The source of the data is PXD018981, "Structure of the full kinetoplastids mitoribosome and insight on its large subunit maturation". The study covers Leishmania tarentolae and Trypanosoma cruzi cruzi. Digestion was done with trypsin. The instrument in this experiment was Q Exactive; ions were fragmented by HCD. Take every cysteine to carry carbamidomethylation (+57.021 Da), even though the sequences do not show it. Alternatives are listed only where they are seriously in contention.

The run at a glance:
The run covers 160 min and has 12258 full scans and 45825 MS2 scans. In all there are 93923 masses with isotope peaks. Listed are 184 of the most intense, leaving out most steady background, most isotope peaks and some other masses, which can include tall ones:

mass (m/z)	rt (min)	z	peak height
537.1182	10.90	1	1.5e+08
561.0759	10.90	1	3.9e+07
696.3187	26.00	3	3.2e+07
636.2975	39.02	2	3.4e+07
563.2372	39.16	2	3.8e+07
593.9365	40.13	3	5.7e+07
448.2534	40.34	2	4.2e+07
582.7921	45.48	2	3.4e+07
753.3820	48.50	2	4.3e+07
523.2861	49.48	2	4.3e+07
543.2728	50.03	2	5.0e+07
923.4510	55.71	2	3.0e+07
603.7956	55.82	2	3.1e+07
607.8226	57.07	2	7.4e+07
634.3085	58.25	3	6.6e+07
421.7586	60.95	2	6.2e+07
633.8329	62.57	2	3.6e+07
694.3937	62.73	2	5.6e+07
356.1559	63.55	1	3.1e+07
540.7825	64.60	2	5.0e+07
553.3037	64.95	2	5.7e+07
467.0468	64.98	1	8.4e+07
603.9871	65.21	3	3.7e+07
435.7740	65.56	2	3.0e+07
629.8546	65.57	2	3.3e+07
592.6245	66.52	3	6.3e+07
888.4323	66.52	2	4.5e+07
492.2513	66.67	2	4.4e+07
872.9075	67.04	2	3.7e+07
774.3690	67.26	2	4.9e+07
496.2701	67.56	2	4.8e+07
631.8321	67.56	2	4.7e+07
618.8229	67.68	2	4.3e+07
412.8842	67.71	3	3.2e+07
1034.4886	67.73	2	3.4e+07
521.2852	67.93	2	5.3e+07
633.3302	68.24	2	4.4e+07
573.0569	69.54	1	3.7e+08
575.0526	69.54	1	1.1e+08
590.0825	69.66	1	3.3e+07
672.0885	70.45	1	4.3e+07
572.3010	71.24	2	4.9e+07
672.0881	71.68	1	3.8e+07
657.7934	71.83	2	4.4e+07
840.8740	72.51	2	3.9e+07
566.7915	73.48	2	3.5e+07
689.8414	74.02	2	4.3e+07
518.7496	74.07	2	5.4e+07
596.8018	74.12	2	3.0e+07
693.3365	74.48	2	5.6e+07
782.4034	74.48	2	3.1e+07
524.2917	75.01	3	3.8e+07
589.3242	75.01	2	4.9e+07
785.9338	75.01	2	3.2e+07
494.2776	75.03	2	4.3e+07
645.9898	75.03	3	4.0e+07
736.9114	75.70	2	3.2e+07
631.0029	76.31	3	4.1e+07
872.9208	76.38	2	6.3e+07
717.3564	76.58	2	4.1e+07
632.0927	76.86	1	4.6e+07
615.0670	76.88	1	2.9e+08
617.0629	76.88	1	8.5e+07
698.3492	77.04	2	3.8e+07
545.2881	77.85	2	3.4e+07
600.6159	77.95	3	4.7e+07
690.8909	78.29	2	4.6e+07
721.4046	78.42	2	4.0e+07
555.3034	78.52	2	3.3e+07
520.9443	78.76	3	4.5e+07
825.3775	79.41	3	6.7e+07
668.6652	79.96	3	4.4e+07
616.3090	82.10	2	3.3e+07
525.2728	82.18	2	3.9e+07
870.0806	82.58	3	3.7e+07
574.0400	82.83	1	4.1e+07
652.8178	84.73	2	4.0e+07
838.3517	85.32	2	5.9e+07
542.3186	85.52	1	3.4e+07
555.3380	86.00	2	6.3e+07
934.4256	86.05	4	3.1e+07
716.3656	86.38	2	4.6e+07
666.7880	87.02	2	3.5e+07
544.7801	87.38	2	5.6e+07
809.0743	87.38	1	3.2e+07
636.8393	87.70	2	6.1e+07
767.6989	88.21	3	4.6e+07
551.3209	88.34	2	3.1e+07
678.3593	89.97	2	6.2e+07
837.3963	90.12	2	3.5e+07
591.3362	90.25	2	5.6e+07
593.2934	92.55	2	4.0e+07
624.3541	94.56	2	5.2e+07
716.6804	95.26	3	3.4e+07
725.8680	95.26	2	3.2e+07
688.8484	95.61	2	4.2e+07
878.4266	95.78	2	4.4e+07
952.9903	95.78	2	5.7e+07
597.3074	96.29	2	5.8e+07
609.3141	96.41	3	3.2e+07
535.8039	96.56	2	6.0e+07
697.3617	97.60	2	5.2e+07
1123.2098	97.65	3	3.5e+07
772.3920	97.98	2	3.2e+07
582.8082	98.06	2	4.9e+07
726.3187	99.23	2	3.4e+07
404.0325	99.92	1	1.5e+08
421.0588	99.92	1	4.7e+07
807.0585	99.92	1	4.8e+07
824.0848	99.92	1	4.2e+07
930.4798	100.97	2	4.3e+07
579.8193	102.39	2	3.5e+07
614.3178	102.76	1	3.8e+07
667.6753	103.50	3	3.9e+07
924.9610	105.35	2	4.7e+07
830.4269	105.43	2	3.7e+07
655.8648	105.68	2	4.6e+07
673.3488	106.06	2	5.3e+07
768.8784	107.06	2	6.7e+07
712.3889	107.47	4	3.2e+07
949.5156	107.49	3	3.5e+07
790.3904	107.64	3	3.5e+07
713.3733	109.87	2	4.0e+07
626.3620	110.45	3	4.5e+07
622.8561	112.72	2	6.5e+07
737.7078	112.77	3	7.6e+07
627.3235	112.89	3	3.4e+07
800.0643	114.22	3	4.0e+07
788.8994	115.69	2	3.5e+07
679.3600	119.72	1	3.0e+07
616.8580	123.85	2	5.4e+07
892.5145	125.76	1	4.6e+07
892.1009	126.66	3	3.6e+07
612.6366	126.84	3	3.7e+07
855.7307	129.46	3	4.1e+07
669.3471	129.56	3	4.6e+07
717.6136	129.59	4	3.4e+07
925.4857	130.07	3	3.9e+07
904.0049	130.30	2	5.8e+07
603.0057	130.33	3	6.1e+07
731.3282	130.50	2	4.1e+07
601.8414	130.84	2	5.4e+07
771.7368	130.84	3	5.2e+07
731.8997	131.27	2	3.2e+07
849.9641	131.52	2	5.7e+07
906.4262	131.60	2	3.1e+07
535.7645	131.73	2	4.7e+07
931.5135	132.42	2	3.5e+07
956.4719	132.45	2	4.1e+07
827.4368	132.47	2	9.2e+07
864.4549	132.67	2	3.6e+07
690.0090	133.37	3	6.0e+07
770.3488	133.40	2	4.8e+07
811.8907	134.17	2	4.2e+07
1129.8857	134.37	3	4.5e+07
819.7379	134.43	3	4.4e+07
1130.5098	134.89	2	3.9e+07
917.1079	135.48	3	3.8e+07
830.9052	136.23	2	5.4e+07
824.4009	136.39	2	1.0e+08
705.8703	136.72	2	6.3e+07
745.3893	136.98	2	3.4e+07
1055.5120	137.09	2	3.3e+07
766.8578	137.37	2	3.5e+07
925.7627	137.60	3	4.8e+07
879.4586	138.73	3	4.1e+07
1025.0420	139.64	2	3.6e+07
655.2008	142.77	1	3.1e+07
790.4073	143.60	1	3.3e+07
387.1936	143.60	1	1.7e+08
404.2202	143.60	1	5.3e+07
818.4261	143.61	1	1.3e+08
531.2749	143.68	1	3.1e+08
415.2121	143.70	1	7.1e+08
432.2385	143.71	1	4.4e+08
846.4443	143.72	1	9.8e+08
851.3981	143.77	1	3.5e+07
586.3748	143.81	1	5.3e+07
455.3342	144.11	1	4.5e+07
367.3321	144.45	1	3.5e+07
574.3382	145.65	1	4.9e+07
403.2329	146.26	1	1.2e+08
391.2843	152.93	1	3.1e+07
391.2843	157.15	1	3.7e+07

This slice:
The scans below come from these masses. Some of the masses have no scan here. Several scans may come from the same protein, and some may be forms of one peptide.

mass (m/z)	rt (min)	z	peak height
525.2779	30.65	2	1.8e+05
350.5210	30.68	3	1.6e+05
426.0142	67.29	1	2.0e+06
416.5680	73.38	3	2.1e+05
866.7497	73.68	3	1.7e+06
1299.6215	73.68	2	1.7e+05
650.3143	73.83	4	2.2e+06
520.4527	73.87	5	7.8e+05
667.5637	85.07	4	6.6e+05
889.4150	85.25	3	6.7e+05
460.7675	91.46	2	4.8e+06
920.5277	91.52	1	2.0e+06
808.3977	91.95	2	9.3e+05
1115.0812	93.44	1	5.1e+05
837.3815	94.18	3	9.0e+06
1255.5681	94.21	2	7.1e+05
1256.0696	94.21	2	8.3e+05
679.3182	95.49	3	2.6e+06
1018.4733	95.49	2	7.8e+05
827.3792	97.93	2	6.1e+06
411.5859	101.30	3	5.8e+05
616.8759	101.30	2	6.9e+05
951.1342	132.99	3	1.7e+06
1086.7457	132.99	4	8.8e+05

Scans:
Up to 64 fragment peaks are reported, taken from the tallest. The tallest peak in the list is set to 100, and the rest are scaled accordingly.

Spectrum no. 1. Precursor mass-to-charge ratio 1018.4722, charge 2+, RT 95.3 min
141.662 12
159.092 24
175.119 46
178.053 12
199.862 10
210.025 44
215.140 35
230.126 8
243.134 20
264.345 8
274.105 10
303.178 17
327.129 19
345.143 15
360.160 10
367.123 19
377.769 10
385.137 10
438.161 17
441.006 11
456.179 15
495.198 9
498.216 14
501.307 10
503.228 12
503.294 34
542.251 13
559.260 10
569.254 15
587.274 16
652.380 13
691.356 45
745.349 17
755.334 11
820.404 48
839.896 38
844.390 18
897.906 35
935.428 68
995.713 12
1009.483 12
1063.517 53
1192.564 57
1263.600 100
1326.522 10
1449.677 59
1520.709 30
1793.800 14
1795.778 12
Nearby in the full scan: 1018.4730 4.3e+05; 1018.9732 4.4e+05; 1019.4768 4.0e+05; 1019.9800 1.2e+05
ID: LEN(+0.98)GTAWAEKDEGMSLQR
Chance of being right: 99%
Matched peaks:
159.09: Imm-W
175.12: y(1)+
215.14: a(2)+
243.13: b(2)+
274.11: internal N(+0.98)GT
303.18: y(2)+
345.14: internal N(+0.98)GTA
498.22: b(5)-H2O+
503.29: y(4)+
569.25: b(6)-H2O+
587.27: b(6)+
691.36: y(6)+
755.33: b(7)-H2O+
820.40: y(7)+
839.90: y(15)++
844.39: b(8)+
935.43: y(8)+
1063.52: y(9)+
1192.56: y(10)+
1263.60: y(11)+
1449.68: y(12)+
1520.71: y(13)+
1793.80: y(16)+

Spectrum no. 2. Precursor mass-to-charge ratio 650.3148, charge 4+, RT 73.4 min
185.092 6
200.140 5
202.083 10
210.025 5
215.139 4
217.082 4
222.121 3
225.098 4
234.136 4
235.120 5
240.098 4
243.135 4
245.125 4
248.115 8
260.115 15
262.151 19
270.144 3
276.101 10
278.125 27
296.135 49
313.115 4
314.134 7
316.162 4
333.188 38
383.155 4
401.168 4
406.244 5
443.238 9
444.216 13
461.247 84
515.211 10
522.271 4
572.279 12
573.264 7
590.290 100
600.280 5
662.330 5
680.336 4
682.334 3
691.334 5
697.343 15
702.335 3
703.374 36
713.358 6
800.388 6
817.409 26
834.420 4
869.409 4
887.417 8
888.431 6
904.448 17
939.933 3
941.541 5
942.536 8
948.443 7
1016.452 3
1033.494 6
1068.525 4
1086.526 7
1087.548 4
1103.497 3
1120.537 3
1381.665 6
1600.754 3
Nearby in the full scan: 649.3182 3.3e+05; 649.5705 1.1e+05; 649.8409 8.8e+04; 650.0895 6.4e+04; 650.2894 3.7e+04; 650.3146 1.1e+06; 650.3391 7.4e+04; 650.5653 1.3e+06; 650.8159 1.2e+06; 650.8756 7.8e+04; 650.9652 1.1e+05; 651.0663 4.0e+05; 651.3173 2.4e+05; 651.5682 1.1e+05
ID: ASHPTSVHKWSYPSESNLEQASR
Chance of being right: 99%
Matched peaks:
185.09: internal PS
202.08: internal SN
215.14: internal LE-CO
217.08: internal SE
222.12: y(4)-H2O++
225.10: internal SH
235.12: internal HP
243.14: internal LE
245.13: y(2)-NH3+
262.15: y(2)+
278.13: b(3)-H2O+
296.14: b(3)+
314.13: internal PSE
316.16: y(3)-NH3+
333.19: y(3)+
401.17: internal PSES
443.24: y(4)-H2O+
444.22: y(4)-NH3+
461.25: y(4)+
515.21: internal PSESN
522.27: internal PTSVH
572.28: y(5)-H2O+
573.26: y(5)-NH3+
590.29: y(5)+
600.28: y(11)-H2O++
662.33: b(7)-H2O+
680.34: b(7)+
682.33: b(12)-H2O++
691.33: b(12)++
702.34: y(18)+++
703.37: y(6)+
800.39: y(7)-NH3+
887.42: y(8)-NH3+
904.45: y(8)+
939.93: b(17)-NH3++
948.44: b(17)++
1033.49: y(9)+
1103.50: y(10)-NH3+
1381.67: b(12)+

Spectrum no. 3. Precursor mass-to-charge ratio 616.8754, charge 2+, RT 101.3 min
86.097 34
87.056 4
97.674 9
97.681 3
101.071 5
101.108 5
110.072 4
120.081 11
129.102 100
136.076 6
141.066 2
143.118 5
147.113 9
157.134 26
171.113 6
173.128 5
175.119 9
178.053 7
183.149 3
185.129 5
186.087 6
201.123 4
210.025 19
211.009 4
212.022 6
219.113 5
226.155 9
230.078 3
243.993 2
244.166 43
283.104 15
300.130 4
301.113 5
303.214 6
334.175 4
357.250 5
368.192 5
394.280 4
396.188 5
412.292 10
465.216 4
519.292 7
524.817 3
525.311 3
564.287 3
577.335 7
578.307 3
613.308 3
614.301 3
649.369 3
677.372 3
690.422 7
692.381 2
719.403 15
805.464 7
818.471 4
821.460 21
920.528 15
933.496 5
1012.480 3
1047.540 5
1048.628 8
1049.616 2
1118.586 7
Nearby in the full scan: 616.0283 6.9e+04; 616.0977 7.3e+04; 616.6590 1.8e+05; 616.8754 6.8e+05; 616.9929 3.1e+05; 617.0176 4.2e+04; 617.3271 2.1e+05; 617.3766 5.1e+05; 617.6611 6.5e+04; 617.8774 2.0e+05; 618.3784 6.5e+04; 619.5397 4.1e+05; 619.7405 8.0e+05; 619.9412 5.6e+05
ID: AIKVMLGYLPK
Chance of being right: 99%
Matched peaks:
86.10: Imm-L/I
101.11: Imm-K
129.10: y(1)-H2O+
136.08: Imm-Y
147.11: y(1)+
157.13: a(2)+
185.13: b(2)+
226.16: y(2)-H2O+
244.17: y(2)+
334.18: internal LGY
357.25: y(3)+
394.28: b(4)-H2O+
412.29: b(4)+
465.22: internal MLGY
524.82: y(9)++
577.34: y(5)+
690.42: y(6)+
821.46: y(7)+
920.53: y(8)+
1048.63: y(9)+
Likely interfering peptide: QGNLFAVANDVTVSEKR, charge 3, m/z 616.66; its peaks: y(1)+ 175.12, b(2)+ 186.09, b(3)+ 300.13, y(2)+ 303.21, y(4)+ 519.29, y(6)+ 719.40, y(7)+ 818.47, y(8)+ 933.50, y(9)+ 1047.54, y(10)+ 1118.59

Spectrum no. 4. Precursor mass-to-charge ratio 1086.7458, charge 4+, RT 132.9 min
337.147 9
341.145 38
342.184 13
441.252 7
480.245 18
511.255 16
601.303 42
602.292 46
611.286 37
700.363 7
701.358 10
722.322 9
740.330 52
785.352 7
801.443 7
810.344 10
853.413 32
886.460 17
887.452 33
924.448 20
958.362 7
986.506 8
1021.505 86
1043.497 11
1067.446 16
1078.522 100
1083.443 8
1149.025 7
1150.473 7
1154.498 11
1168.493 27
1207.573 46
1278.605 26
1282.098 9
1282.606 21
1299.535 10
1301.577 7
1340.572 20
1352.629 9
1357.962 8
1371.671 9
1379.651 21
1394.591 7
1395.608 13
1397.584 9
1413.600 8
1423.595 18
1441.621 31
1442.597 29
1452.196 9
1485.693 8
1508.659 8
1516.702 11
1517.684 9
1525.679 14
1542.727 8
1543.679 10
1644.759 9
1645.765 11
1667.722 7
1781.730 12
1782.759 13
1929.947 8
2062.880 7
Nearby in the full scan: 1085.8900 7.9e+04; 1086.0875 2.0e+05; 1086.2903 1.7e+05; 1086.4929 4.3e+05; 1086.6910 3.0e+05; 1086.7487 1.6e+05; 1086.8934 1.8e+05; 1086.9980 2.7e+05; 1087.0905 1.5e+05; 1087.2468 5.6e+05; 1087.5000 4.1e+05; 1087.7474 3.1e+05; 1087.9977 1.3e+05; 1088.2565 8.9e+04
ID: AAMPISEMHDAGETPENPTQLDRFYYTAEGPALEMGEFK
Chance of being right: 90%
Matched peaks:
341.15: internal PEN
342.18: internal MPI
480.25: y(4)+
511.26: y(9)++
611.29: y(5)+
722.32: y(6)-H2O+
740.33: y(6)+
853.41: y(7)+
924.45: y(8)+
1021.51: y(9)+
1078.52: y(10)+
1154.50: b(11)+
1207.57: y(11)+
1278.61: y(12)+
1282.10: y(22)++
1282.61: y(22)++ isotope
1340.57: b(13)+
1379.65: y(13)+
1423.60: b(14)-H2O+
1441.62: b(14)+
1452.20: y(25)++
1525.68: y(14)-NH3+
1542.73: y(14)+
1667.72: b(16)+
1781.73: b(17)+

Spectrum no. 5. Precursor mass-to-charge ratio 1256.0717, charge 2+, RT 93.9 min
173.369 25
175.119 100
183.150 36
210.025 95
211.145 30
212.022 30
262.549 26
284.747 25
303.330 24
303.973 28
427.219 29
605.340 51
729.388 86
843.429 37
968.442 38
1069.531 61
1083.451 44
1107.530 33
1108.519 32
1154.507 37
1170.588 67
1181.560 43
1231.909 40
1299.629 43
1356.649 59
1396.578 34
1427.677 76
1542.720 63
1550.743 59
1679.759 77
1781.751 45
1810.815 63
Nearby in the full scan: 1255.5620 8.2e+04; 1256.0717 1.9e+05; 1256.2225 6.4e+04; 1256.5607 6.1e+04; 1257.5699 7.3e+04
ID: AAMPISEMHDAGETPENPTQLDR with an M+1 precursor
Chance of being right: 99%
Matched peaks:
175.12: y(1)+
183.15: internal PI-CO
211.15: internal PI
427.22: internal PISE
729.39: y(6)+
843.43: y(7)+
968.44: b(9)+
1069.53: y(9)+
1083.45: b(10)+
1154.51: b(11)+
1170.59: y(10)+
1299.63: y(11)+
1356.65: y(12)+
1427.68: y(13)+
1542.72: y(14)+
1679.76: y(15)+
1781.75: b(17)+
1810.82: y(16)+

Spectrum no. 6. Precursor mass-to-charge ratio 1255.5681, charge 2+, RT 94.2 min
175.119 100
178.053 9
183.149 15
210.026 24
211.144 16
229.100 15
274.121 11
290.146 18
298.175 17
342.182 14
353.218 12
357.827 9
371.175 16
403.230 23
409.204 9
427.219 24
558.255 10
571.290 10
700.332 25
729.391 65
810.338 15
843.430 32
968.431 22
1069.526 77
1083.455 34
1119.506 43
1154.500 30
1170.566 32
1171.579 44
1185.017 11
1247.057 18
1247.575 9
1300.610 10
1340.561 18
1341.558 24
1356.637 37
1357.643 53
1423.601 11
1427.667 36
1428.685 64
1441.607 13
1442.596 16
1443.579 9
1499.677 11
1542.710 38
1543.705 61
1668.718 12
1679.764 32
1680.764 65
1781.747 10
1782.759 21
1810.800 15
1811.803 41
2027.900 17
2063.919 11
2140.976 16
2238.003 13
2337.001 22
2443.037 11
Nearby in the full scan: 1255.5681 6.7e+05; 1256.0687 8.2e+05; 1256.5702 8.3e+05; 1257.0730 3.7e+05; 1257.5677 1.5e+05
Compared with scan 4, the neutral mass is about 1833.83 Da lighter. The peaks in common include scan 4's b(11)+, b(13)+, b(14)+ and b(17)+.
ID: AAMPISEMHDAGETPENPTQLDR
Chance of being right: 99%
Matched peaks:
175.12: y(1)+
183.15: internal PI-CO
211.14: internal PI
229.10: internal MP
274.12: b(3)+
290.15: y(2)+
298.18: internal PIS
342.18: internal MPI
371.18: b(4)+
403.23: y(3)+
427.22: internal PISE
558.26: internal PISEM
571.29: b(6)+
700.33: b(7)+
729.39: y(6)+
843.43: y(7)+
968.43: b(9)+
1069.53: y(9)+
1083.46: b(10)+
1154.50: b(11)+
1170.57: y(10)+
1171.58: y(10)+ isotope
1247.06: p-NH3++
1340.56: b(13)+
1341.56: b(13)+ isotope
1356.64: y(12)+
1357.64: y(12)+ isotope
1423.60: b(14)-H2O+
1427.67: y(13)+
1441.61: b(14)+
1542.71: y(14)+
1543.71: y(14)+ isotope
1679.76: y(15)+
1781.75: b(17)+
1782.76: b(17)+ isotope
1810.80: y(16)+

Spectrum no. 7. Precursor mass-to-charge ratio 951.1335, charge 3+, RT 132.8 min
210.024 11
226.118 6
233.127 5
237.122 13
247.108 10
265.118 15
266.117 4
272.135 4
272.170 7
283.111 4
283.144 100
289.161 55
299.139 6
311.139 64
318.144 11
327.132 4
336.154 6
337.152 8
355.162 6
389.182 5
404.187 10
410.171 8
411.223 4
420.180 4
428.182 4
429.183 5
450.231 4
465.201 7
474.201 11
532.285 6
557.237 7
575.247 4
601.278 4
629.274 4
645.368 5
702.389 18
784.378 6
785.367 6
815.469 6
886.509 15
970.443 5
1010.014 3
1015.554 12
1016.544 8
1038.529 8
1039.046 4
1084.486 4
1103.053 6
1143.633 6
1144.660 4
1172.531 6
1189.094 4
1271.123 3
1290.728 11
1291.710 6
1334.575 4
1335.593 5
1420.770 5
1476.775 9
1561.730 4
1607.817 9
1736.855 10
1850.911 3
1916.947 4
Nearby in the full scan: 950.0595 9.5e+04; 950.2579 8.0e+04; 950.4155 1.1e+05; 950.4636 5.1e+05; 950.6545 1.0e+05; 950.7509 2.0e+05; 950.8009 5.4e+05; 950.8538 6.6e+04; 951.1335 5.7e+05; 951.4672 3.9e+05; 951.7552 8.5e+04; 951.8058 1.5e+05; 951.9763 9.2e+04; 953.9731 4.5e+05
ID: FYYTAEGPALEMGEFKEALGLKDNR with an M+2 precursor
Chance of being right: 99%
Matched peaks:
226.12: internal GPA
237.12: internal YT-CO
247.11: internal YT-H2O
265.12: internal YT
272.14: y(2)-NH3+
283.14: a(2)+
289.16: y(2)+
299.14: internal YY-CO
311.14: b(2)+
318.14: internal YTA-H2O
327.13: internal YY
336.15: internal YTA
355.16: internal AEGP
404.19: y(3)+
410.17: internal YYT-H2O
411.22: internal PALE
428.18: internal YYT
474.20: b(3)+
532.29: y(4)+
557.24: b(4)-H2O+
575.25: b(4)+
645.37: y(5)+
702.39: y(6)+
815.47: y(7)+
886.51: y(8)+
1015.55: y(9)+
1143.63: y(10)+
1290.73: y(11)+
1476.78: y(13)+
1607.82: y(14)+
1736.86: y(15)+

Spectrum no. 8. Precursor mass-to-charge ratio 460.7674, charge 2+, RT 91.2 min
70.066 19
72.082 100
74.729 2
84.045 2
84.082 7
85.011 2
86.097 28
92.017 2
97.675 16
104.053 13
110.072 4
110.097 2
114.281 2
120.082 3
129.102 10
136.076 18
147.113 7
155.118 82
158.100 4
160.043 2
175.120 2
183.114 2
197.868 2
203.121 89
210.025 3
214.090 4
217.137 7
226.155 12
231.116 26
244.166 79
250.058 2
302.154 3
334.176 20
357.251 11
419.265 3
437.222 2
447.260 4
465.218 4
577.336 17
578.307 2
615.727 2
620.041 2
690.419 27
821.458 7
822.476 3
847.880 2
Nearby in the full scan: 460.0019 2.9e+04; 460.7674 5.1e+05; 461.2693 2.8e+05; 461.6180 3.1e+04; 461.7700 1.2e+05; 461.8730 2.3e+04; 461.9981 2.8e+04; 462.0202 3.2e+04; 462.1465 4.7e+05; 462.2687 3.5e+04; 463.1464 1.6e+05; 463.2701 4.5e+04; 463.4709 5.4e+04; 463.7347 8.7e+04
Relative to scan 3, the neutral mass is about 312.22 Da lighter. The peaks in common include scan 3's y(1)+, y(2)+, y(3)+, y(5)+, y(6)+ and y(7)+.
ID: VMLGYLPK
Chance of being right: 99%
Matched peaks:
70.07: Imm-P
72.08: Imm-V
84.08: Imm-K-NH3
86.10: Imm-L/I
104.05: Imm-M
129.10: y(1)-H2O+
136.08: Imm-Y
147.11: y(1)+
203.12: a(2)+
226.16: y(2)-H2O+
231.12: b(2)+
244.17: y(2)+
302.15: internal MLG
334.18: internal LGY
357.25: y(3)+
447.26: internal LGYL
465.22: internal MLGY
577.34: y(5)+
690.42: y(6)+
821.46: y(7)+

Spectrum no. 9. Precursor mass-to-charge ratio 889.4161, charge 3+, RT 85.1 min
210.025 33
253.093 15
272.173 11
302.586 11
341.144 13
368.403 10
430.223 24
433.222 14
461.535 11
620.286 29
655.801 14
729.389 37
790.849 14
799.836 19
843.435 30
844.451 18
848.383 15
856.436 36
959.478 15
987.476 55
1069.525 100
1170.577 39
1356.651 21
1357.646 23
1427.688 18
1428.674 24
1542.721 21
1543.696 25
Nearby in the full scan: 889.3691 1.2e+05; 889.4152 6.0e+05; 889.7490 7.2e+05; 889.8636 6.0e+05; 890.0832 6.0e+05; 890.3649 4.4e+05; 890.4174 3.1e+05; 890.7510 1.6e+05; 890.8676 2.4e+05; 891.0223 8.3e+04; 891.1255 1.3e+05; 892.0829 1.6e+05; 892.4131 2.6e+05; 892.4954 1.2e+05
Against scan 6, this peptide measures about 156.10 Da heavier. Shared peaks include scan 6's y(6)+, y(7)+, y(9)+, y(10)+, y(12)+, y(13)+ and y(14)+. Moved by the same mass: scan 6's b(3)+ to 430.22 (b(4)+ here), b(7)+ to 856.44 (b(8)+ here).
ID: RAAMPISEMHDAGETPENPTQLDR
Chance of being right: 90%
Matched peaks:
253.09: internal HD
341.14: internal PEN
430.22: b(4)+
620.29: b(11)++
655.80: b(12)++
729.39: y(6)+
790.85: b(15)-NH3++
843.44: y(7)+
856.44: b(8)+
959.48: a(9)+
987.48: b(9)+
1069.53: y(9)+
1170.58: y(10)+
1356.65: y(12)+
1357.65: y(12)+ isotope
1427.69: y(13)+
1542.72: y(14)+

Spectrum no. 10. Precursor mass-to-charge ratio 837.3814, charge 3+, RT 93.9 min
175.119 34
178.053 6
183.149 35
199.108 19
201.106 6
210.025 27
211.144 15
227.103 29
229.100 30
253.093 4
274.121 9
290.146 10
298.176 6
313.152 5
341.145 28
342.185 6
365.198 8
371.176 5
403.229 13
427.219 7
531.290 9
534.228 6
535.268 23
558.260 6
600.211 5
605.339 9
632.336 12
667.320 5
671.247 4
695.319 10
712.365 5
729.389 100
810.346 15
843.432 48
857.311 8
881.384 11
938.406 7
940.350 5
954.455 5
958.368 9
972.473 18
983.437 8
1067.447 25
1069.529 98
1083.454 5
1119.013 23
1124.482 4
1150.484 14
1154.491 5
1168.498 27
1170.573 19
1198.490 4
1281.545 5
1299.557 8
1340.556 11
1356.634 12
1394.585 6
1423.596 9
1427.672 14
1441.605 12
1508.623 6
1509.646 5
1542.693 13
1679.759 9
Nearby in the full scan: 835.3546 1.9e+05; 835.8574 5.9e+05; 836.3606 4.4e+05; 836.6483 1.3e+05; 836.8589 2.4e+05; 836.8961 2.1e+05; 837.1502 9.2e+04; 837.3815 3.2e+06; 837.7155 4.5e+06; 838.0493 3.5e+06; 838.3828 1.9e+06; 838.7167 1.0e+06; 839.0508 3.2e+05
Same neutral mass as scan 6, in a different charge state and at about the same time. Shared peaks include scan 6's y(6)+, y(7)+, y(9)+, y(10)+, y(12)+, y(13)+, y(14)+ and y(15)+.
ID: AAMPISEMHDAGETPENPTQLDR
Chance of being right: 99%
Matched peaks:
175.12: y(1)+
183.15: internal PI-CO
199.11: internal TP
201.11: internal MP-CO
211.14: internal PI
227.10: internal PE
229.10: internal MP
253.09: internal HD
274.12: b(3)+
290.15: y(2)+
298.18: internal PIS
313.15: internal NPT
341.15: internal PEN
342.19: internal MPI
365.20: y(6)++
371.18: b(4)+
403.23: y(3)+
427.22: internal PISE
531.29: y(4)+
535.27: y(9)++
558.26: internal PISEM
632.34: y(5)+
695.32: internal PISEMH
712.37: y(6)-NH3+
729.39: y(6)+
843.43: y(7)+
954.46: y(8)-H2O+
972.47: y(8)+
1069.53: y(9)+
1083.45: b(10)+
1119.01: y(20)++
1154.49: b(11)+
1168.50: b(22)++
1170.57: y(10)+
1340.56: b(13)+
1356.63: y(12)+
1423.60: b(14)-H2O+
1427.67: y(13)+
1441.61: b(14)+
1542.69: y(14)+
1679.76: y(15)+

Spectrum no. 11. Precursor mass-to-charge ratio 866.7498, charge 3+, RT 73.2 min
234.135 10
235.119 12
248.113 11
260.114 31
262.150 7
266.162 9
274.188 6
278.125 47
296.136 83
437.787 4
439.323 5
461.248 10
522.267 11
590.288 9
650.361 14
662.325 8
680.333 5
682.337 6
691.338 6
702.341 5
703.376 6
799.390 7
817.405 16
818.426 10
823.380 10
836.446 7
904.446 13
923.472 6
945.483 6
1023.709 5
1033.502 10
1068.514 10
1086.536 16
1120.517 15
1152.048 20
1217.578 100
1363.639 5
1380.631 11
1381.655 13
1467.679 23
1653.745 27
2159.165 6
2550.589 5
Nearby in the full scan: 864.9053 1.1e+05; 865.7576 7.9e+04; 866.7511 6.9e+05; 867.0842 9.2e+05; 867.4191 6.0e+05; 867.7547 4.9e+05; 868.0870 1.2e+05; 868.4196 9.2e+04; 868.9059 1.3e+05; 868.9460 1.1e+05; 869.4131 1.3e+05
Same neutral mass as scan 2, at another charge and at about the same time. The peaks in common include scan 2's b(12)+, b(12)++, y(2)+, y(4)+, y(5)+, y(6)+, y(8)+ and y(9)+.
ID: ASHPTSVHKWSYPSESNLEQASR
Chance of being right: 99%
Matched peaks:
235.12: internal HP
262.15: y(2)+
266.16: internal HK
278.13: b(3)-H2O+
296.14: b(3)+
461.25: y(4)+
522.27: internal PTSVH
590.29: y(5)+
650.36: internal PTSVHK
662.33: b(7)-H2O+
680.33: b(7)+
682.34: b(12)-H2O++
691.34: b(12)++
703.38: y(6)+
799.39: b(8)-H2O+
817.41: b(8)+
904.45: y(8)+
945.48: b(9)+
1033.50: y(9)+
1120.52: y(10)+
1152.05: y(20)++
1217.58: y(11)+
1363.64: b(12)-H2O+
1380.63: y(12)+
1381.66: b(12)+
1467.68: y(13)+
1653.75: y(14)+

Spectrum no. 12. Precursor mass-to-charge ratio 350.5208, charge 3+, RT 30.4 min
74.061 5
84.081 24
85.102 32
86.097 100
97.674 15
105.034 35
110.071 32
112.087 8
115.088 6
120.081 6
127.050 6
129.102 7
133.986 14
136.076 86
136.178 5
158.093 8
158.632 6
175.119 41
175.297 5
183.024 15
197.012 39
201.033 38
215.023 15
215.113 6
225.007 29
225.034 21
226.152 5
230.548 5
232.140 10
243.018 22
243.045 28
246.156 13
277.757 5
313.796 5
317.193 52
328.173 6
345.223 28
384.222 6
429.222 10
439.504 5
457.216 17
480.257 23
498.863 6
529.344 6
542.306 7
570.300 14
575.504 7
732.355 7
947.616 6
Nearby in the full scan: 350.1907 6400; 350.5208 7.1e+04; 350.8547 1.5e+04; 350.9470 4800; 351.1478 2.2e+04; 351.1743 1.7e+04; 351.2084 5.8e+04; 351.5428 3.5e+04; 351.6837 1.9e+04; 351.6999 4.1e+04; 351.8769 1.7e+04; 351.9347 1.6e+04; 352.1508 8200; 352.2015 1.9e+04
ID: GNRELYAAR
Chance of being right: 99%
Matched peaks:
86.10: Imm-L/I
112.09: Imm-R-NH3
136.08: Imm-Y
158.09: y(1)-NH3+
175.12: y(1)+
246.16: y(2)+
317.19: y(3)+
328.17: b(3)+
429.22: b(8)-H2O++
457.22: b(4)+
480.26: y(4)+
542.31: a(5)+
570.30: b(5)+

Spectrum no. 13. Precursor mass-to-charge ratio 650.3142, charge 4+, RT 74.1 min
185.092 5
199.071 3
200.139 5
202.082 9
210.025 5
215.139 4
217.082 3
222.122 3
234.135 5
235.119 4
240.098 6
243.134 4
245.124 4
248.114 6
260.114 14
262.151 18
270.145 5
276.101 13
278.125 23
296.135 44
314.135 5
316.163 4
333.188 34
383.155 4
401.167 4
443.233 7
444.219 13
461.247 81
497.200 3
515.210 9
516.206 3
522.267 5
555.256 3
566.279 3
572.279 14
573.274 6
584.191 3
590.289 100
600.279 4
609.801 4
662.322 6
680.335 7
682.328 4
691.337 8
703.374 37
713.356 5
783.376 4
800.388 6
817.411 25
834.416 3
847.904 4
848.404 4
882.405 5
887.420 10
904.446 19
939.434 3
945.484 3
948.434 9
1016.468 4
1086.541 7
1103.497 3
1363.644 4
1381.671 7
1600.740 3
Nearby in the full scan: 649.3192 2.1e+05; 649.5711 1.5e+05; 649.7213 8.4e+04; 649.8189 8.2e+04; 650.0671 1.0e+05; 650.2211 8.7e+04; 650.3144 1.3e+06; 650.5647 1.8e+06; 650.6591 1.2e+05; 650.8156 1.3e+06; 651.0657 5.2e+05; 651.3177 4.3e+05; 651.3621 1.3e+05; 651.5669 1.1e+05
Same neutral mass as scan 11, at another charge. Recurring here: scan 11's b(9)+, b(12)+, b(12)++, y(2)+, y(4)+, y(5)+, y(6)+ and y(8)+.
ID: ASHPTSVHKWSYPSESNLEQASR
Chance of being right: 99%
Matched peaks:
185.09: internal PS
199.07: internal SE-H2O
202.08: internal SN
215.14: internal LE-CO
217.08: internal SE
222.12: y(4)-H2O++
235.12: internal HP
243.13: internal LE
245.12: y(2)-NH3+
262.15: y(2)+
278.13: b(3)-H2O+
296.14: b(3)+
314.14: internal PSE
316.16: y(3)-NH3+
333.19: y(3)+
401.17: internal PSES
443.23: y(4)-H2O+
444.22: y(4)-NH3+
461.25: y(4)+
515.21: internal PSESN
522.27: internal PTSVH
572.28: y(5)-H2O+
590.29: y(5)+
600.28: y(11)-H2O++
609.80: b(11)++
662.32: b(7)-H2O+
680.34: b(7)+
682.33: b(12)-H2O++
691.34: b(12)++
703.37: y(6)+
783.38: b(14)++
800.39: y(7)-NH3+
847.90: b(15)++
848.40: b(15)++ isotope
882.41: b(16)-H2O++
887.42: y(8)-NH3+
904.45: y(8)+
939.43: b(17)-H2O++
945.48: b(9)+
948.43: b(17)++
1016.47: y(9)-NH3+
1103.50: y(10)-NH3+
1363.64: b(12)-H2O+
1381.67: b(12)+

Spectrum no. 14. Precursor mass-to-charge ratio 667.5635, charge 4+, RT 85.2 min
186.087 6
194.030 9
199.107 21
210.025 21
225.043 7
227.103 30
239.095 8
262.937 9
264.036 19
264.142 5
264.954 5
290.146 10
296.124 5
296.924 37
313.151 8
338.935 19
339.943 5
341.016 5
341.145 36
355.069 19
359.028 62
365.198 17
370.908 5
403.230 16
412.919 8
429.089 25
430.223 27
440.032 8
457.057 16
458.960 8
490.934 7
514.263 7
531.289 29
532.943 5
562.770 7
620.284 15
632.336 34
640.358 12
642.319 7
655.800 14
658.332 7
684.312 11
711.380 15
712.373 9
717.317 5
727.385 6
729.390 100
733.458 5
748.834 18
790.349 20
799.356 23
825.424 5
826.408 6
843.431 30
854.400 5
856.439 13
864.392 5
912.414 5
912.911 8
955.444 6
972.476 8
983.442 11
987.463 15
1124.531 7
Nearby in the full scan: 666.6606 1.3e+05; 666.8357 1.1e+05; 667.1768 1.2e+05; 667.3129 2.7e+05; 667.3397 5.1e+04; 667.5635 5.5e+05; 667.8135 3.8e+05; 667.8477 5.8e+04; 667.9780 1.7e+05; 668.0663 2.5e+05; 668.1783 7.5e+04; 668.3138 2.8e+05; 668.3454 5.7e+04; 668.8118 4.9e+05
ID: RAAMPISEMHDAGETPENPTQLDR with an M+1 precursor
Chance of being right: 99%
Matched peaks:
199.11: internal TP
227.10: internal PE
264.14: b(5)++
290.15: y(2)+
313.15: internal NPT
341.15: internal PEN
365.20: y(6)++
403.23: y(3)+
430.22: b(4)+
514.26: y(4)-NH3+
531.29: y(4)+
562.77: b(10)++
620.28: b(11)++
632.34: y(5)+
640.36: b(6)+
655.80: b(12)++
684.31: b(13)++
711.38: y(6)-H2O+
727.39: b(7)+
729.39: y(6)+
748.83: b(14)++
790.35: b(15)-H2O++
799.36: b(15)++
825.42: y(7)-H2O+
826.41: y(7)-NH3+
843.43: y(7)+
856.44: b(8)+
912.41: b(17)++
912.91: b(17)++ isotope
955.44: y(8)-NH3+
972.48: y(8)+
1124.53: b(10)+

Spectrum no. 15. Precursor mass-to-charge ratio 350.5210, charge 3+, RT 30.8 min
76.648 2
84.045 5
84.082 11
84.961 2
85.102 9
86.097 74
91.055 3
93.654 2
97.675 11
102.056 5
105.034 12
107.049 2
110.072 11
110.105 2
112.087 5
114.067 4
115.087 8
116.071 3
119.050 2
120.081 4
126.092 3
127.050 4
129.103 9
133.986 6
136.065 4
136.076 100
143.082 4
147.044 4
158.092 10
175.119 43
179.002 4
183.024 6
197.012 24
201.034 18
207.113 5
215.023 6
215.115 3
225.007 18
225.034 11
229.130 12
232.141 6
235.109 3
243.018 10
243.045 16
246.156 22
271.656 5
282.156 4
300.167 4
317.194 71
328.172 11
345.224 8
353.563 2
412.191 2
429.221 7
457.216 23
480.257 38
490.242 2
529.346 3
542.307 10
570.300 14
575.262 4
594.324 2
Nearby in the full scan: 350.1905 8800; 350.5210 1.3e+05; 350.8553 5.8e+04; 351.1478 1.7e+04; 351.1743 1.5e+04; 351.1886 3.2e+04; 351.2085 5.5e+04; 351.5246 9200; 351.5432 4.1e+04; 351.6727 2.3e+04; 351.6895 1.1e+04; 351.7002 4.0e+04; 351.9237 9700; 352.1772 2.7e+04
Same precursor as scan 12 and at about the same time. The peaks in common include that scan's b(3)+, b(4)+, b(5)+, y(1)+, y(2)+, y(3)+ and y(4)+.
ID: GNRELYAAR
Chance of being right: 99%
Matched peaks:
84.05: Imm-E-H2O
86.10: Imm-L/I
102.06: Imm-E
112.09: Imm-R-NH3
115.09: internal AA-CO
136.08: Imm-Y
143.08: internal AA
158.09: y(1)-NH3+
175.12: y(1)+
207.11: internal YA-CO
229.13: y(2)-NH3+
235.11: internal YA
246.16: y(2)+
300.17: y(3)-NH3+
317.19: y(3)+
328.17: b(3)+
429.22: b(8)-H2O++
457.22: b(4)+
480.26: y(4)+
542.31: a(5)+
570.30: b(5)+

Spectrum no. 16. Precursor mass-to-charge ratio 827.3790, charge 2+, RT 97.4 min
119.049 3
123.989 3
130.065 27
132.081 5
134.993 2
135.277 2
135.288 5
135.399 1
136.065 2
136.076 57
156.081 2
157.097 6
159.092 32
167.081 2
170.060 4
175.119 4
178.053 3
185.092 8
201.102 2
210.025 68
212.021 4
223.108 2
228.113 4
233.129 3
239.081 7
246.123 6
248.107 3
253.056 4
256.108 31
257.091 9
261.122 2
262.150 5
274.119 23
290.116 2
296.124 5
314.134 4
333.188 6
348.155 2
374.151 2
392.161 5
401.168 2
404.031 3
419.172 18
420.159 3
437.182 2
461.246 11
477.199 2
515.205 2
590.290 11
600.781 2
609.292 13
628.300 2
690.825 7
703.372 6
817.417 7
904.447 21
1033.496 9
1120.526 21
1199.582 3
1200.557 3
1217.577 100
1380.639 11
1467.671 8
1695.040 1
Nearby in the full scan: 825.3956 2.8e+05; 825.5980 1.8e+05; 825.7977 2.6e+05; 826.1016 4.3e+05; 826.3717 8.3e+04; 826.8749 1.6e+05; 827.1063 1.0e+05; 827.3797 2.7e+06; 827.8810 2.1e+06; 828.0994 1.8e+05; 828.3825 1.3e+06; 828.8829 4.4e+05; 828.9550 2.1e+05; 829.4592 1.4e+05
Relative to scan 11, this peptide measures about 944.48 Da lighter. The peaks in common include scan 11's y(5)+, y(6)+, y(8)+, y(9)+, y(10)+, y(11)+, y(12)+ and y(13)+. Moved by the same mass: that scan's b(12)+ to 437.18 (b(3)+ here).
ID: WSYPSESNLEQASR
Chance of being right: 99%
Matched peaks:
136.08: Imm-Y
157.10: internal PS-CO
159.09: Imm-W
167.08: internal PS-H2O
175.12: y(1)+
185.09: internal PS
233.13: internal YP-CO
246.12: a(2)+
256.11: b(2)-H2O+
261.12: internal YP
262.15: y(2)+
274.12: b(2)+
296.12: internal PSE-H2O
314.13: internal PSE
333.19: y(3)+
348.16: internal SYP
401.17: internal PSES
419.17: b(3)-H2O+
437.18: b(3)+
461.25: y(4)+
477.20: internal YPSE
590.29: y(5)+
600.78: y(11)-NH3++
609.29: y(11)++
690.83: y(12)++
703.37: y(6)+
817.42: y(7)+
904.45: y(8)+
1033.50: y(9)+
1120.53: y(10)+
1200.56: y(11)-NH3+
1217.58: y(11)+
1380.64: y(12)+
1467.67: y(13)+

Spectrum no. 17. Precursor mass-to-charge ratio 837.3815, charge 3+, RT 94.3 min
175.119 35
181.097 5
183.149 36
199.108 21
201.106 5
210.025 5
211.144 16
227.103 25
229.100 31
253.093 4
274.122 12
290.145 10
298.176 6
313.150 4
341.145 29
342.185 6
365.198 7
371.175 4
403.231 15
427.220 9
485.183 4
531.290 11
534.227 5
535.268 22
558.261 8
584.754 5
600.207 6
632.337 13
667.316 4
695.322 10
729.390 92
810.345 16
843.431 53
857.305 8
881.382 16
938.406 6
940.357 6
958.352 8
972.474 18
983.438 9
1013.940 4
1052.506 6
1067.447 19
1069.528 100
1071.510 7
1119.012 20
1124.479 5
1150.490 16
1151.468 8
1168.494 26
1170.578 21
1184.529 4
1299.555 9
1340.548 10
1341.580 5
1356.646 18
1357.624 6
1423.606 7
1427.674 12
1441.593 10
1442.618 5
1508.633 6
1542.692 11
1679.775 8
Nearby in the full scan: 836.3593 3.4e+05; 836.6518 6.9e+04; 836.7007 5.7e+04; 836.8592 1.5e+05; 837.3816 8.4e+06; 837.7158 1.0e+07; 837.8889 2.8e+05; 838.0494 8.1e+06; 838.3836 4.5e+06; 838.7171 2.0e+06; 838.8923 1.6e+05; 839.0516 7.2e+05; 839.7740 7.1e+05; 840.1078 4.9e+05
The same precursor as scan 10 and at about the same time. The peaks in common include scan 10's y(9)+, y(9)++, y(10)+, y(12)+, y(13)+, y(14)+, y(15)+ and y(20)++.
ID: AAMPISEMHDAGETPENPTQLDR
Chance of being right: 99%
Matched peaks:
175.12: y(1)+
181.10: internal TP-H2O
183.15: internal PI-CO
199.11: internal TP
201.11: internal MP-CO
211.14: internal PI
227.10: internal PE
229.10: internal MP
253.09: internal HD
274.12: b(3)+
290.15: y(2)+
298.18: internal PIS
313.15: internal NPT
341.15: internal PEN
342.19: internal MPI
365.20: y(6)++
371.18: b(4)+
403.23: y(3)+
427.22: internal PISE
485.18: internal SEMH
531.29: y(4)+
535.27: y(9)++
558.26: internal PISEM
632.34: y(5)+
695.32: internal PISEMH
729.39: y(6)+
843.43: y(7)+
972.47: y(8)+
1013.94: y(18)++
1052.51: y(9)-NH3+
1069.53: y(9)+
1119.01: y(20)++
1170.58: y(10)+
1184.53: y(21)++
1340.55: b(13)+
1356.65: y(12)+
1423.61: b(14)-H2O+
1427.67: y(13)+
1441.59: b(14)+
1542.69: y(14)+
1679.78: y(15)+

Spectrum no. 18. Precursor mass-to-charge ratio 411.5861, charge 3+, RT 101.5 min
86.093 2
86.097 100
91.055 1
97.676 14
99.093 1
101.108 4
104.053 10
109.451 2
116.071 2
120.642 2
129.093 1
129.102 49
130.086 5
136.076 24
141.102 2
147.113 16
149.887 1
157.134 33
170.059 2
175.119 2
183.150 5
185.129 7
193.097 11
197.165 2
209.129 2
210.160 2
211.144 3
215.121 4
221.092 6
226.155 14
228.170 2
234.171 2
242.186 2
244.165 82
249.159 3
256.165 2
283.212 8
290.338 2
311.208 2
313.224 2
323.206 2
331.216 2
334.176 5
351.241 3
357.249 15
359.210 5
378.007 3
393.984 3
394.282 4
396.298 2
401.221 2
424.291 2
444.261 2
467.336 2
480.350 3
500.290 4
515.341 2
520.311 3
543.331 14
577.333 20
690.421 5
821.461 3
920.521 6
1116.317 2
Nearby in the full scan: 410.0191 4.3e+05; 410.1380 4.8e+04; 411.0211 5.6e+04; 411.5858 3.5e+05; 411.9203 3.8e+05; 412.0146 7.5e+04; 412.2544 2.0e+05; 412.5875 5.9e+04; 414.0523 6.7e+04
The same neutral mass as scan 3, in a different charge state and at about the same time. Shared peaks include scan 3's b(2)+, y(1)+, y(2)+, y(3)+, y(5)+, y(6)+, y(7)+ and y(8)+.
ID: AIKVMLGYLPK
Chance of being right: 99%
Matched peaks:
86.10: Imm-L/I
101.11: Imm-K
104.05: Imm-M
129.10: y(1)-H2O+
130.09: y(1)-NH3+
136.08: Imm-Y
147.11: y(1)+
157.13: a(2)+
183.15: internal LP-CO
185.13: b(2)+
193.10: internal GY-CO
211.14: internal LP
221.09: internal GY
226.16: y(2)-H2O+
228.17: internal KV
242.19: internal IK
244.17: y(2)+
313.22: b(3)+
334.18: internal LGY
357.25: y(3)+
359.21: internal KVM
394.28: b(4)-H2O+
401.22: internal VMLG
515.34: a(5)+
520.31: y(4)+
543.33: b(5)+
577.33: y(5)+
690.42: y(6)+
821.46: y(7)+
920.52: y(8)+

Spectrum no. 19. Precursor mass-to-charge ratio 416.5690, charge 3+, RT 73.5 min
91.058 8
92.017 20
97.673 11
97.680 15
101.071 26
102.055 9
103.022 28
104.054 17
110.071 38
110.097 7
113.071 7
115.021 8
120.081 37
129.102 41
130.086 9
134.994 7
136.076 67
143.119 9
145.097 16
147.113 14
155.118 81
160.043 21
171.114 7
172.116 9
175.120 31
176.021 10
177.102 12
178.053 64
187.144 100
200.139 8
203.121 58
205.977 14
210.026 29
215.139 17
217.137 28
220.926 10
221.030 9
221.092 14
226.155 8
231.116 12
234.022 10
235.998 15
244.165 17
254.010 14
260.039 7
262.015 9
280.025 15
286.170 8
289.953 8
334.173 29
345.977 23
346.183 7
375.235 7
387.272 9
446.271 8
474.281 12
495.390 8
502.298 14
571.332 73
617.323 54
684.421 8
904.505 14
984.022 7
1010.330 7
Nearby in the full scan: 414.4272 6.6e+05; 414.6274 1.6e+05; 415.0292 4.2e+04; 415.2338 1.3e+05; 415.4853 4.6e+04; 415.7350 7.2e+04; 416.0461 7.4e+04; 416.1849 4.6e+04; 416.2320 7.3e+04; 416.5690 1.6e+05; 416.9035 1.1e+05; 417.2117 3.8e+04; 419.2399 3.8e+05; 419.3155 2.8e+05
Compared with scan 8, this peptide measures about 327.16 Da heavier. Recurring here: that scan's b(2)+. Moved by the same mass: that scan's y(1)+ to 474.28 (y(4)+ here), y(2)+ to 571.33 (y(5)+ here), y(3)+ to 684.42 (y(6)+ here), y(5)+ to 904.51 (y(8)+ here).
ID: VMLGYLPKGNR
Chance of being right: 99%
Matched peaks:
104.05: Imm-M
136.08: Imm-Y
175.12: y(1)+
203.12: a(2)+
231.12: b(2)+
286.17: y(5)++
346.18: y(3)+
474.28: y(4)+
571.33: y(5)+
684.42: y(6)+
904.51: y(8)+

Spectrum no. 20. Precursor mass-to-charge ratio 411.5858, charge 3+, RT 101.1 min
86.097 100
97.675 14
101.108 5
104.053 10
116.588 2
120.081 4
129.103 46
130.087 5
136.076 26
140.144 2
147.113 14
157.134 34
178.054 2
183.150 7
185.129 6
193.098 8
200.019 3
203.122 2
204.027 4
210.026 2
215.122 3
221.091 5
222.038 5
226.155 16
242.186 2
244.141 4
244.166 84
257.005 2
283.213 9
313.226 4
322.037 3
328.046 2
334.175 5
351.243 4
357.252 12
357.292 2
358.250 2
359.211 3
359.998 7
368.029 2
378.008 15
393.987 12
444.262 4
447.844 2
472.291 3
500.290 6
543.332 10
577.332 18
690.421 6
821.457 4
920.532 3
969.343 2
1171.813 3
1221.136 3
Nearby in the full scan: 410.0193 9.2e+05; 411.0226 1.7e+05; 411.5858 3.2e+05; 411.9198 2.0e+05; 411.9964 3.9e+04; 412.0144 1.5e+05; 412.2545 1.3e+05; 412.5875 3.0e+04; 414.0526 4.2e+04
The same neutral mass as scan 3, at another charge and at about the same time. Shared peaks include that scan's b(2)+, y(1)+, y(2)+, y(3)+, y(5)+, y(6)+, y(7)+ and y(8)+.
ID: AIKVMLGYLPK
Chance of being right: 99%
Matched peaks:
86.10: Imm-L/I
101.11: Imm-K
104.05: Imm-M
129.10: y(1)-H2O+
130.09: y(1)-NH3+
136.08: Imm-Y
147.11: y(1)+
157.13: a(2)+
185.13: b(2)+
193.10: internal GY-CO
221.09: internal GY
226.16: y(2)-H2O+
242.19: internal IK
244.17: y(2)+
313.23: b(3)+
334.18: internal LGY
357.25: y(3)+
359.21: internal KVM
543.33: b(5)+
577.33: y(5)+
690.42: y(6)+
821.46: y(7)+
920.53: y(8)+

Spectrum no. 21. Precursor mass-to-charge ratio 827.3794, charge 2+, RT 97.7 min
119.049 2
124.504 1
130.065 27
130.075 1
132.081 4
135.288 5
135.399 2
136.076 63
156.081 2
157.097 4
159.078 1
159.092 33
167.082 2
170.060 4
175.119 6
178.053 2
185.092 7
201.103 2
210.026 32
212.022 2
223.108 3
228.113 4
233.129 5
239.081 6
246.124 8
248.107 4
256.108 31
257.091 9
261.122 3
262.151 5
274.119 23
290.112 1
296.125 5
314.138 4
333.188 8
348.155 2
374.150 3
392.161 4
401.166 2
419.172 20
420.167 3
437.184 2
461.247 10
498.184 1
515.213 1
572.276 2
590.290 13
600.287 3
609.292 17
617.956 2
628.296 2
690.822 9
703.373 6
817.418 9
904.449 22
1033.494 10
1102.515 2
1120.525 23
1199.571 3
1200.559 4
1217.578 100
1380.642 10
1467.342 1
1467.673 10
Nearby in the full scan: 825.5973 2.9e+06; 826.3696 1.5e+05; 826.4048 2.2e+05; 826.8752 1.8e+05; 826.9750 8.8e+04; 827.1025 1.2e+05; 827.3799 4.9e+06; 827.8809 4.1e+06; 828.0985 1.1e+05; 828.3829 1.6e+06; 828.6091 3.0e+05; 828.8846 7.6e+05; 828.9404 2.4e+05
The same precursor as scan 16 and at about the same time. The peaks in common include scan 16's y(8)+, y(9)+, y(10)+, y(11)+, y(11)++, y(12)+, y(12)++ and y(13)+.
ID: WSYPSESNLEQASR
Chance of being right: 99%
Matched peaks:
136.08: Imm-Y
157.10: internal PS-CO
159.08: internal AS
159.09: Imm-W
167.08: internal PS-H2O
175.12: y(1)+
185.09: internal PS
233.13: internal YP-CO
246.12: a(2)+
256.11: b(2)-H2O+
261.12: internal YP
262.15: y(2)+
274.12: b(2)+
296.13: internal PSE-H2O
314.14: internal PSE
333.19: y(3)+
348.16: internal SYP
401.17: internal PSES
419.17: b(3)-H2O+
437.18: b(3)+
461.25: y(4)+
515.21: internal PSESN
572.28: y(5)-H2O+
590.29: y(5)+
600.29: y(11)-H2O++
609.29: y(11)++
628.30: internal PSESNL
690.82: y(12)++
703.37: y(6)+
817.42: y(7)+
904.45: y(8)+
1033.49: y(9)+
1102.52: y(10)-H2O+
1120.53: y(10)+
1199.57: y(11)-H2O+
1200.56: y(11)-NH3+
1217.58: y(11)+
1380.64: y(12)+
1467.67: y(13)+

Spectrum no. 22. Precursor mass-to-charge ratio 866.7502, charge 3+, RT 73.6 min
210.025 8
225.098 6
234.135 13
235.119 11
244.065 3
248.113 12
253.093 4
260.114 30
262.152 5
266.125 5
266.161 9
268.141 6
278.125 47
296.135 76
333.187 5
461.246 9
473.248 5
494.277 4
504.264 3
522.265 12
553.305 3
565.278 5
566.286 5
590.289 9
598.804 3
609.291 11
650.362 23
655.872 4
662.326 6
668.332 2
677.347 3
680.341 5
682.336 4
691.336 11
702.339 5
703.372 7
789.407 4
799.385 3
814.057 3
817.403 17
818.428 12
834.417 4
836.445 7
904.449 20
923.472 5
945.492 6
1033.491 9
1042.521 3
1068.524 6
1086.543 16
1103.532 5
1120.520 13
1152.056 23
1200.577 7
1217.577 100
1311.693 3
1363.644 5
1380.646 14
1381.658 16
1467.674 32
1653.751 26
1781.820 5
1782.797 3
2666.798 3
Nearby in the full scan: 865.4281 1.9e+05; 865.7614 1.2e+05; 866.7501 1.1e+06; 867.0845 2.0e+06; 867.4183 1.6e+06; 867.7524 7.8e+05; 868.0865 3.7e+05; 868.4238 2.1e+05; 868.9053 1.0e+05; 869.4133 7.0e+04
The same neutral mass as scan 13, at another charge and at about the same time. The peaks in common include that scan's b(12)+, b(12)++, y(2)+, y(3)+, y(4)+, y(5)+, y(6)+ and y(8)+.
ID: ASHPTSVHKWSYPSESNLEQASR
Chance of being right: 99%
Matched peaks:
225.10: internal SH
235.12: internal HP
262.15: y(2)+
266.16: internal HK
268.14: a(3)+
278.13: b(3)-H2O+
296.14: b(3)+
333.19: y(3)+
461.25: y(4)+
473.25: b(9)++
522.27: internal PTSVH
565.28: internal KWSY
566.29: b(10)++
590.29: y(5)+
609.29: y(11)++
650.36: internal PTSVHK
662.33: b(7)-H2O+
680.34: b(7)+
682.34: b(12)-H2O++
691.34: b(12)++
703.37: y(6)+
799.39: b(8)-H2O+
814.06: y(21)+++
817.40: b(8)+
904.45: y(8)+
945.49: b(9)+
1033.49: y(9)+
1103.53: y(19)++
1120.52: y(10)+
1152.06: y(20)++
1200.58: b(11)-H2O+
1217.58: y(11)+
1363.64: b(12)-H2O+
1380.65: y(12)+
1381.66: b(12)+
1467.67: y(13)+
1653.75: y(14)+
1781.82: b(16)+

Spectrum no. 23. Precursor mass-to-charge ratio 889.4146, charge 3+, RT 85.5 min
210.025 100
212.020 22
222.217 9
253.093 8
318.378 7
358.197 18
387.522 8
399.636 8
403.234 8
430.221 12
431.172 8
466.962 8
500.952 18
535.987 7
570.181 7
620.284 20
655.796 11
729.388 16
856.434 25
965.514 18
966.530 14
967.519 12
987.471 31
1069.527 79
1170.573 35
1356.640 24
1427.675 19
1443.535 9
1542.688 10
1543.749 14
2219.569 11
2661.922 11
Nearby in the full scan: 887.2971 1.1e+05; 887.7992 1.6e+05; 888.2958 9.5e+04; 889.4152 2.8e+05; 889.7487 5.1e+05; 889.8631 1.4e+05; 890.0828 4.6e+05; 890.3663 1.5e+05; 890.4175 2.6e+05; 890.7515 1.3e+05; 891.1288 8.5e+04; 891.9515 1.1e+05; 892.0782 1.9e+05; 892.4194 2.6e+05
The same precursor as scan 9 and at about the same time. The peaks in common include scan 9's b(11)++, b(12)++, y(6)+, y(9)+, y(10)+, y(12)+, y(13)+ and y(14)+.
ID: RAAMPISEMHDAGETPENPTQLDR
Chance of being right: 90%
Matched peaks:
253.09: internal HD
403.23: y(3)+
430.22: b(4)+
620.28: b(11)++
655.80: b(12)++
729.39: y(6)+
856.43: b(8)+
987.47: b(9)+
1069.53: y(9)+
1170.57: y(10)+
1356.64: y(12)+
1427.68: y(13)+
1542.69: y(14)+

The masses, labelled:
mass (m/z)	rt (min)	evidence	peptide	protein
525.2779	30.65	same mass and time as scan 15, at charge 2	GNRELYAAR	Uncharacterized protein (A0A640KEC3)
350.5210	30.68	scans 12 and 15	GNRELYAAR	Uncharacterized protein (A0A640KEC3)
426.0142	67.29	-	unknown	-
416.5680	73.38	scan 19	VMLGYLPKGNR	Uncharacterized protein (A0A640KEC3)
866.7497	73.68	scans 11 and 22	ASHPTSVHKWSYPSESNLEQASR	Uncharacterized protein (A0A640KEC3)
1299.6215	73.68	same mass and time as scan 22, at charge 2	ASHPTSVHKWSYPSESNLEQASR	Uncharacterized protein (A0A640KEC3)
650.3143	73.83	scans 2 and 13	ASHPTSVHKWSYPSESNLEQASR	Uncharacterized protein (A0A640KEC3)
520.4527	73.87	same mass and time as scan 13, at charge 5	ASHPTSVHKWSYPSESNLEQASR	Uncharacterized protein (A0A640KEC3)
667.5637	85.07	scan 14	RAAMPISEMHDAGETPENPTQLDR with an M+1 precursor	Uncharacterized protein (A0A640KEC3)
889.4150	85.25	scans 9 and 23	RAAMPISEMHDAGETPENPTQLDR	Uncharacterized protein (A0A640KEC3)
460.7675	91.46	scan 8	VMLGYLPK	Uncharacterized protein (A0A640KEC3)
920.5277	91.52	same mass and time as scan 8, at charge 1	VMLGYLPK	Uncharacterized protein (A0A640KEC3)
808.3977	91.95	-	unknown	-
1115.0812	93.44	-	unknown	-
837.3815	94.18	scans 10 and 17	AAMPISEMHDAGETPENPTQLDR	Uncharacterized protein (A0A640KEC3)
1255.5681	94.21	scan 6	AAMPISEMHDAGETPENPTQLDR	Uncharacterized protein (A0A640KEC3)
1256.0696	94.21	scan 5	AAMPISEMHDAGETPENPTQLDR with an M+1 precursor	Uncharacterized protein (A0A640KEC3)
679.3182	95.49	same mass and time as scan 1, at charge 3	LEN(+0.98)GTAWAEKDEGMSLQR	Uncharacterized protein (A0A640KEC3)
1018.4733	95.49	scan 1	LEN(+0.98)GTAWAEKDEGMSLQR	Uncharacterized protein (A0A640KEC3)
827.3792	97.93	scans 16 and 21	WSYPSESNLEQASR	Uncharacterized protein (A0A640KEC3)
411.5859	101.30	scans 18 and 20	AIKVMLGYLPK	Uncharacterized protein (A0A640KEC3)
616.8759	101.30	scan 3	AIKVMLGYLPK	Uncharacterized protein (A0A640KEC3)
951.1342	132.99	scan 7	FYYTAEGPALEMGEFKEALGLKDNR with an M+2 precursor	Uncharacterized protein (A0A640KEC3)
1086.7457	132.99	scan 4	AAMPISEMHDAGETPENPTQLDRFYYTAEGPALEMGEFK	Uncharacterized protein (A0A640KEC3)

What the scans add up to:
- Scans 1, 2, 3, 4, 5, 6, 7, 8, 9, 10, 11, 12, 13, 14, 15, 16, 17, 18, 19, 20, 21, 22 and 23: 11 peptides of Uncharacterized protein (LtaPh_1912651, A0A640KEC3). These scans cover residues 758-775, 778-797, 808-830 and 838-886 of its 915 residues.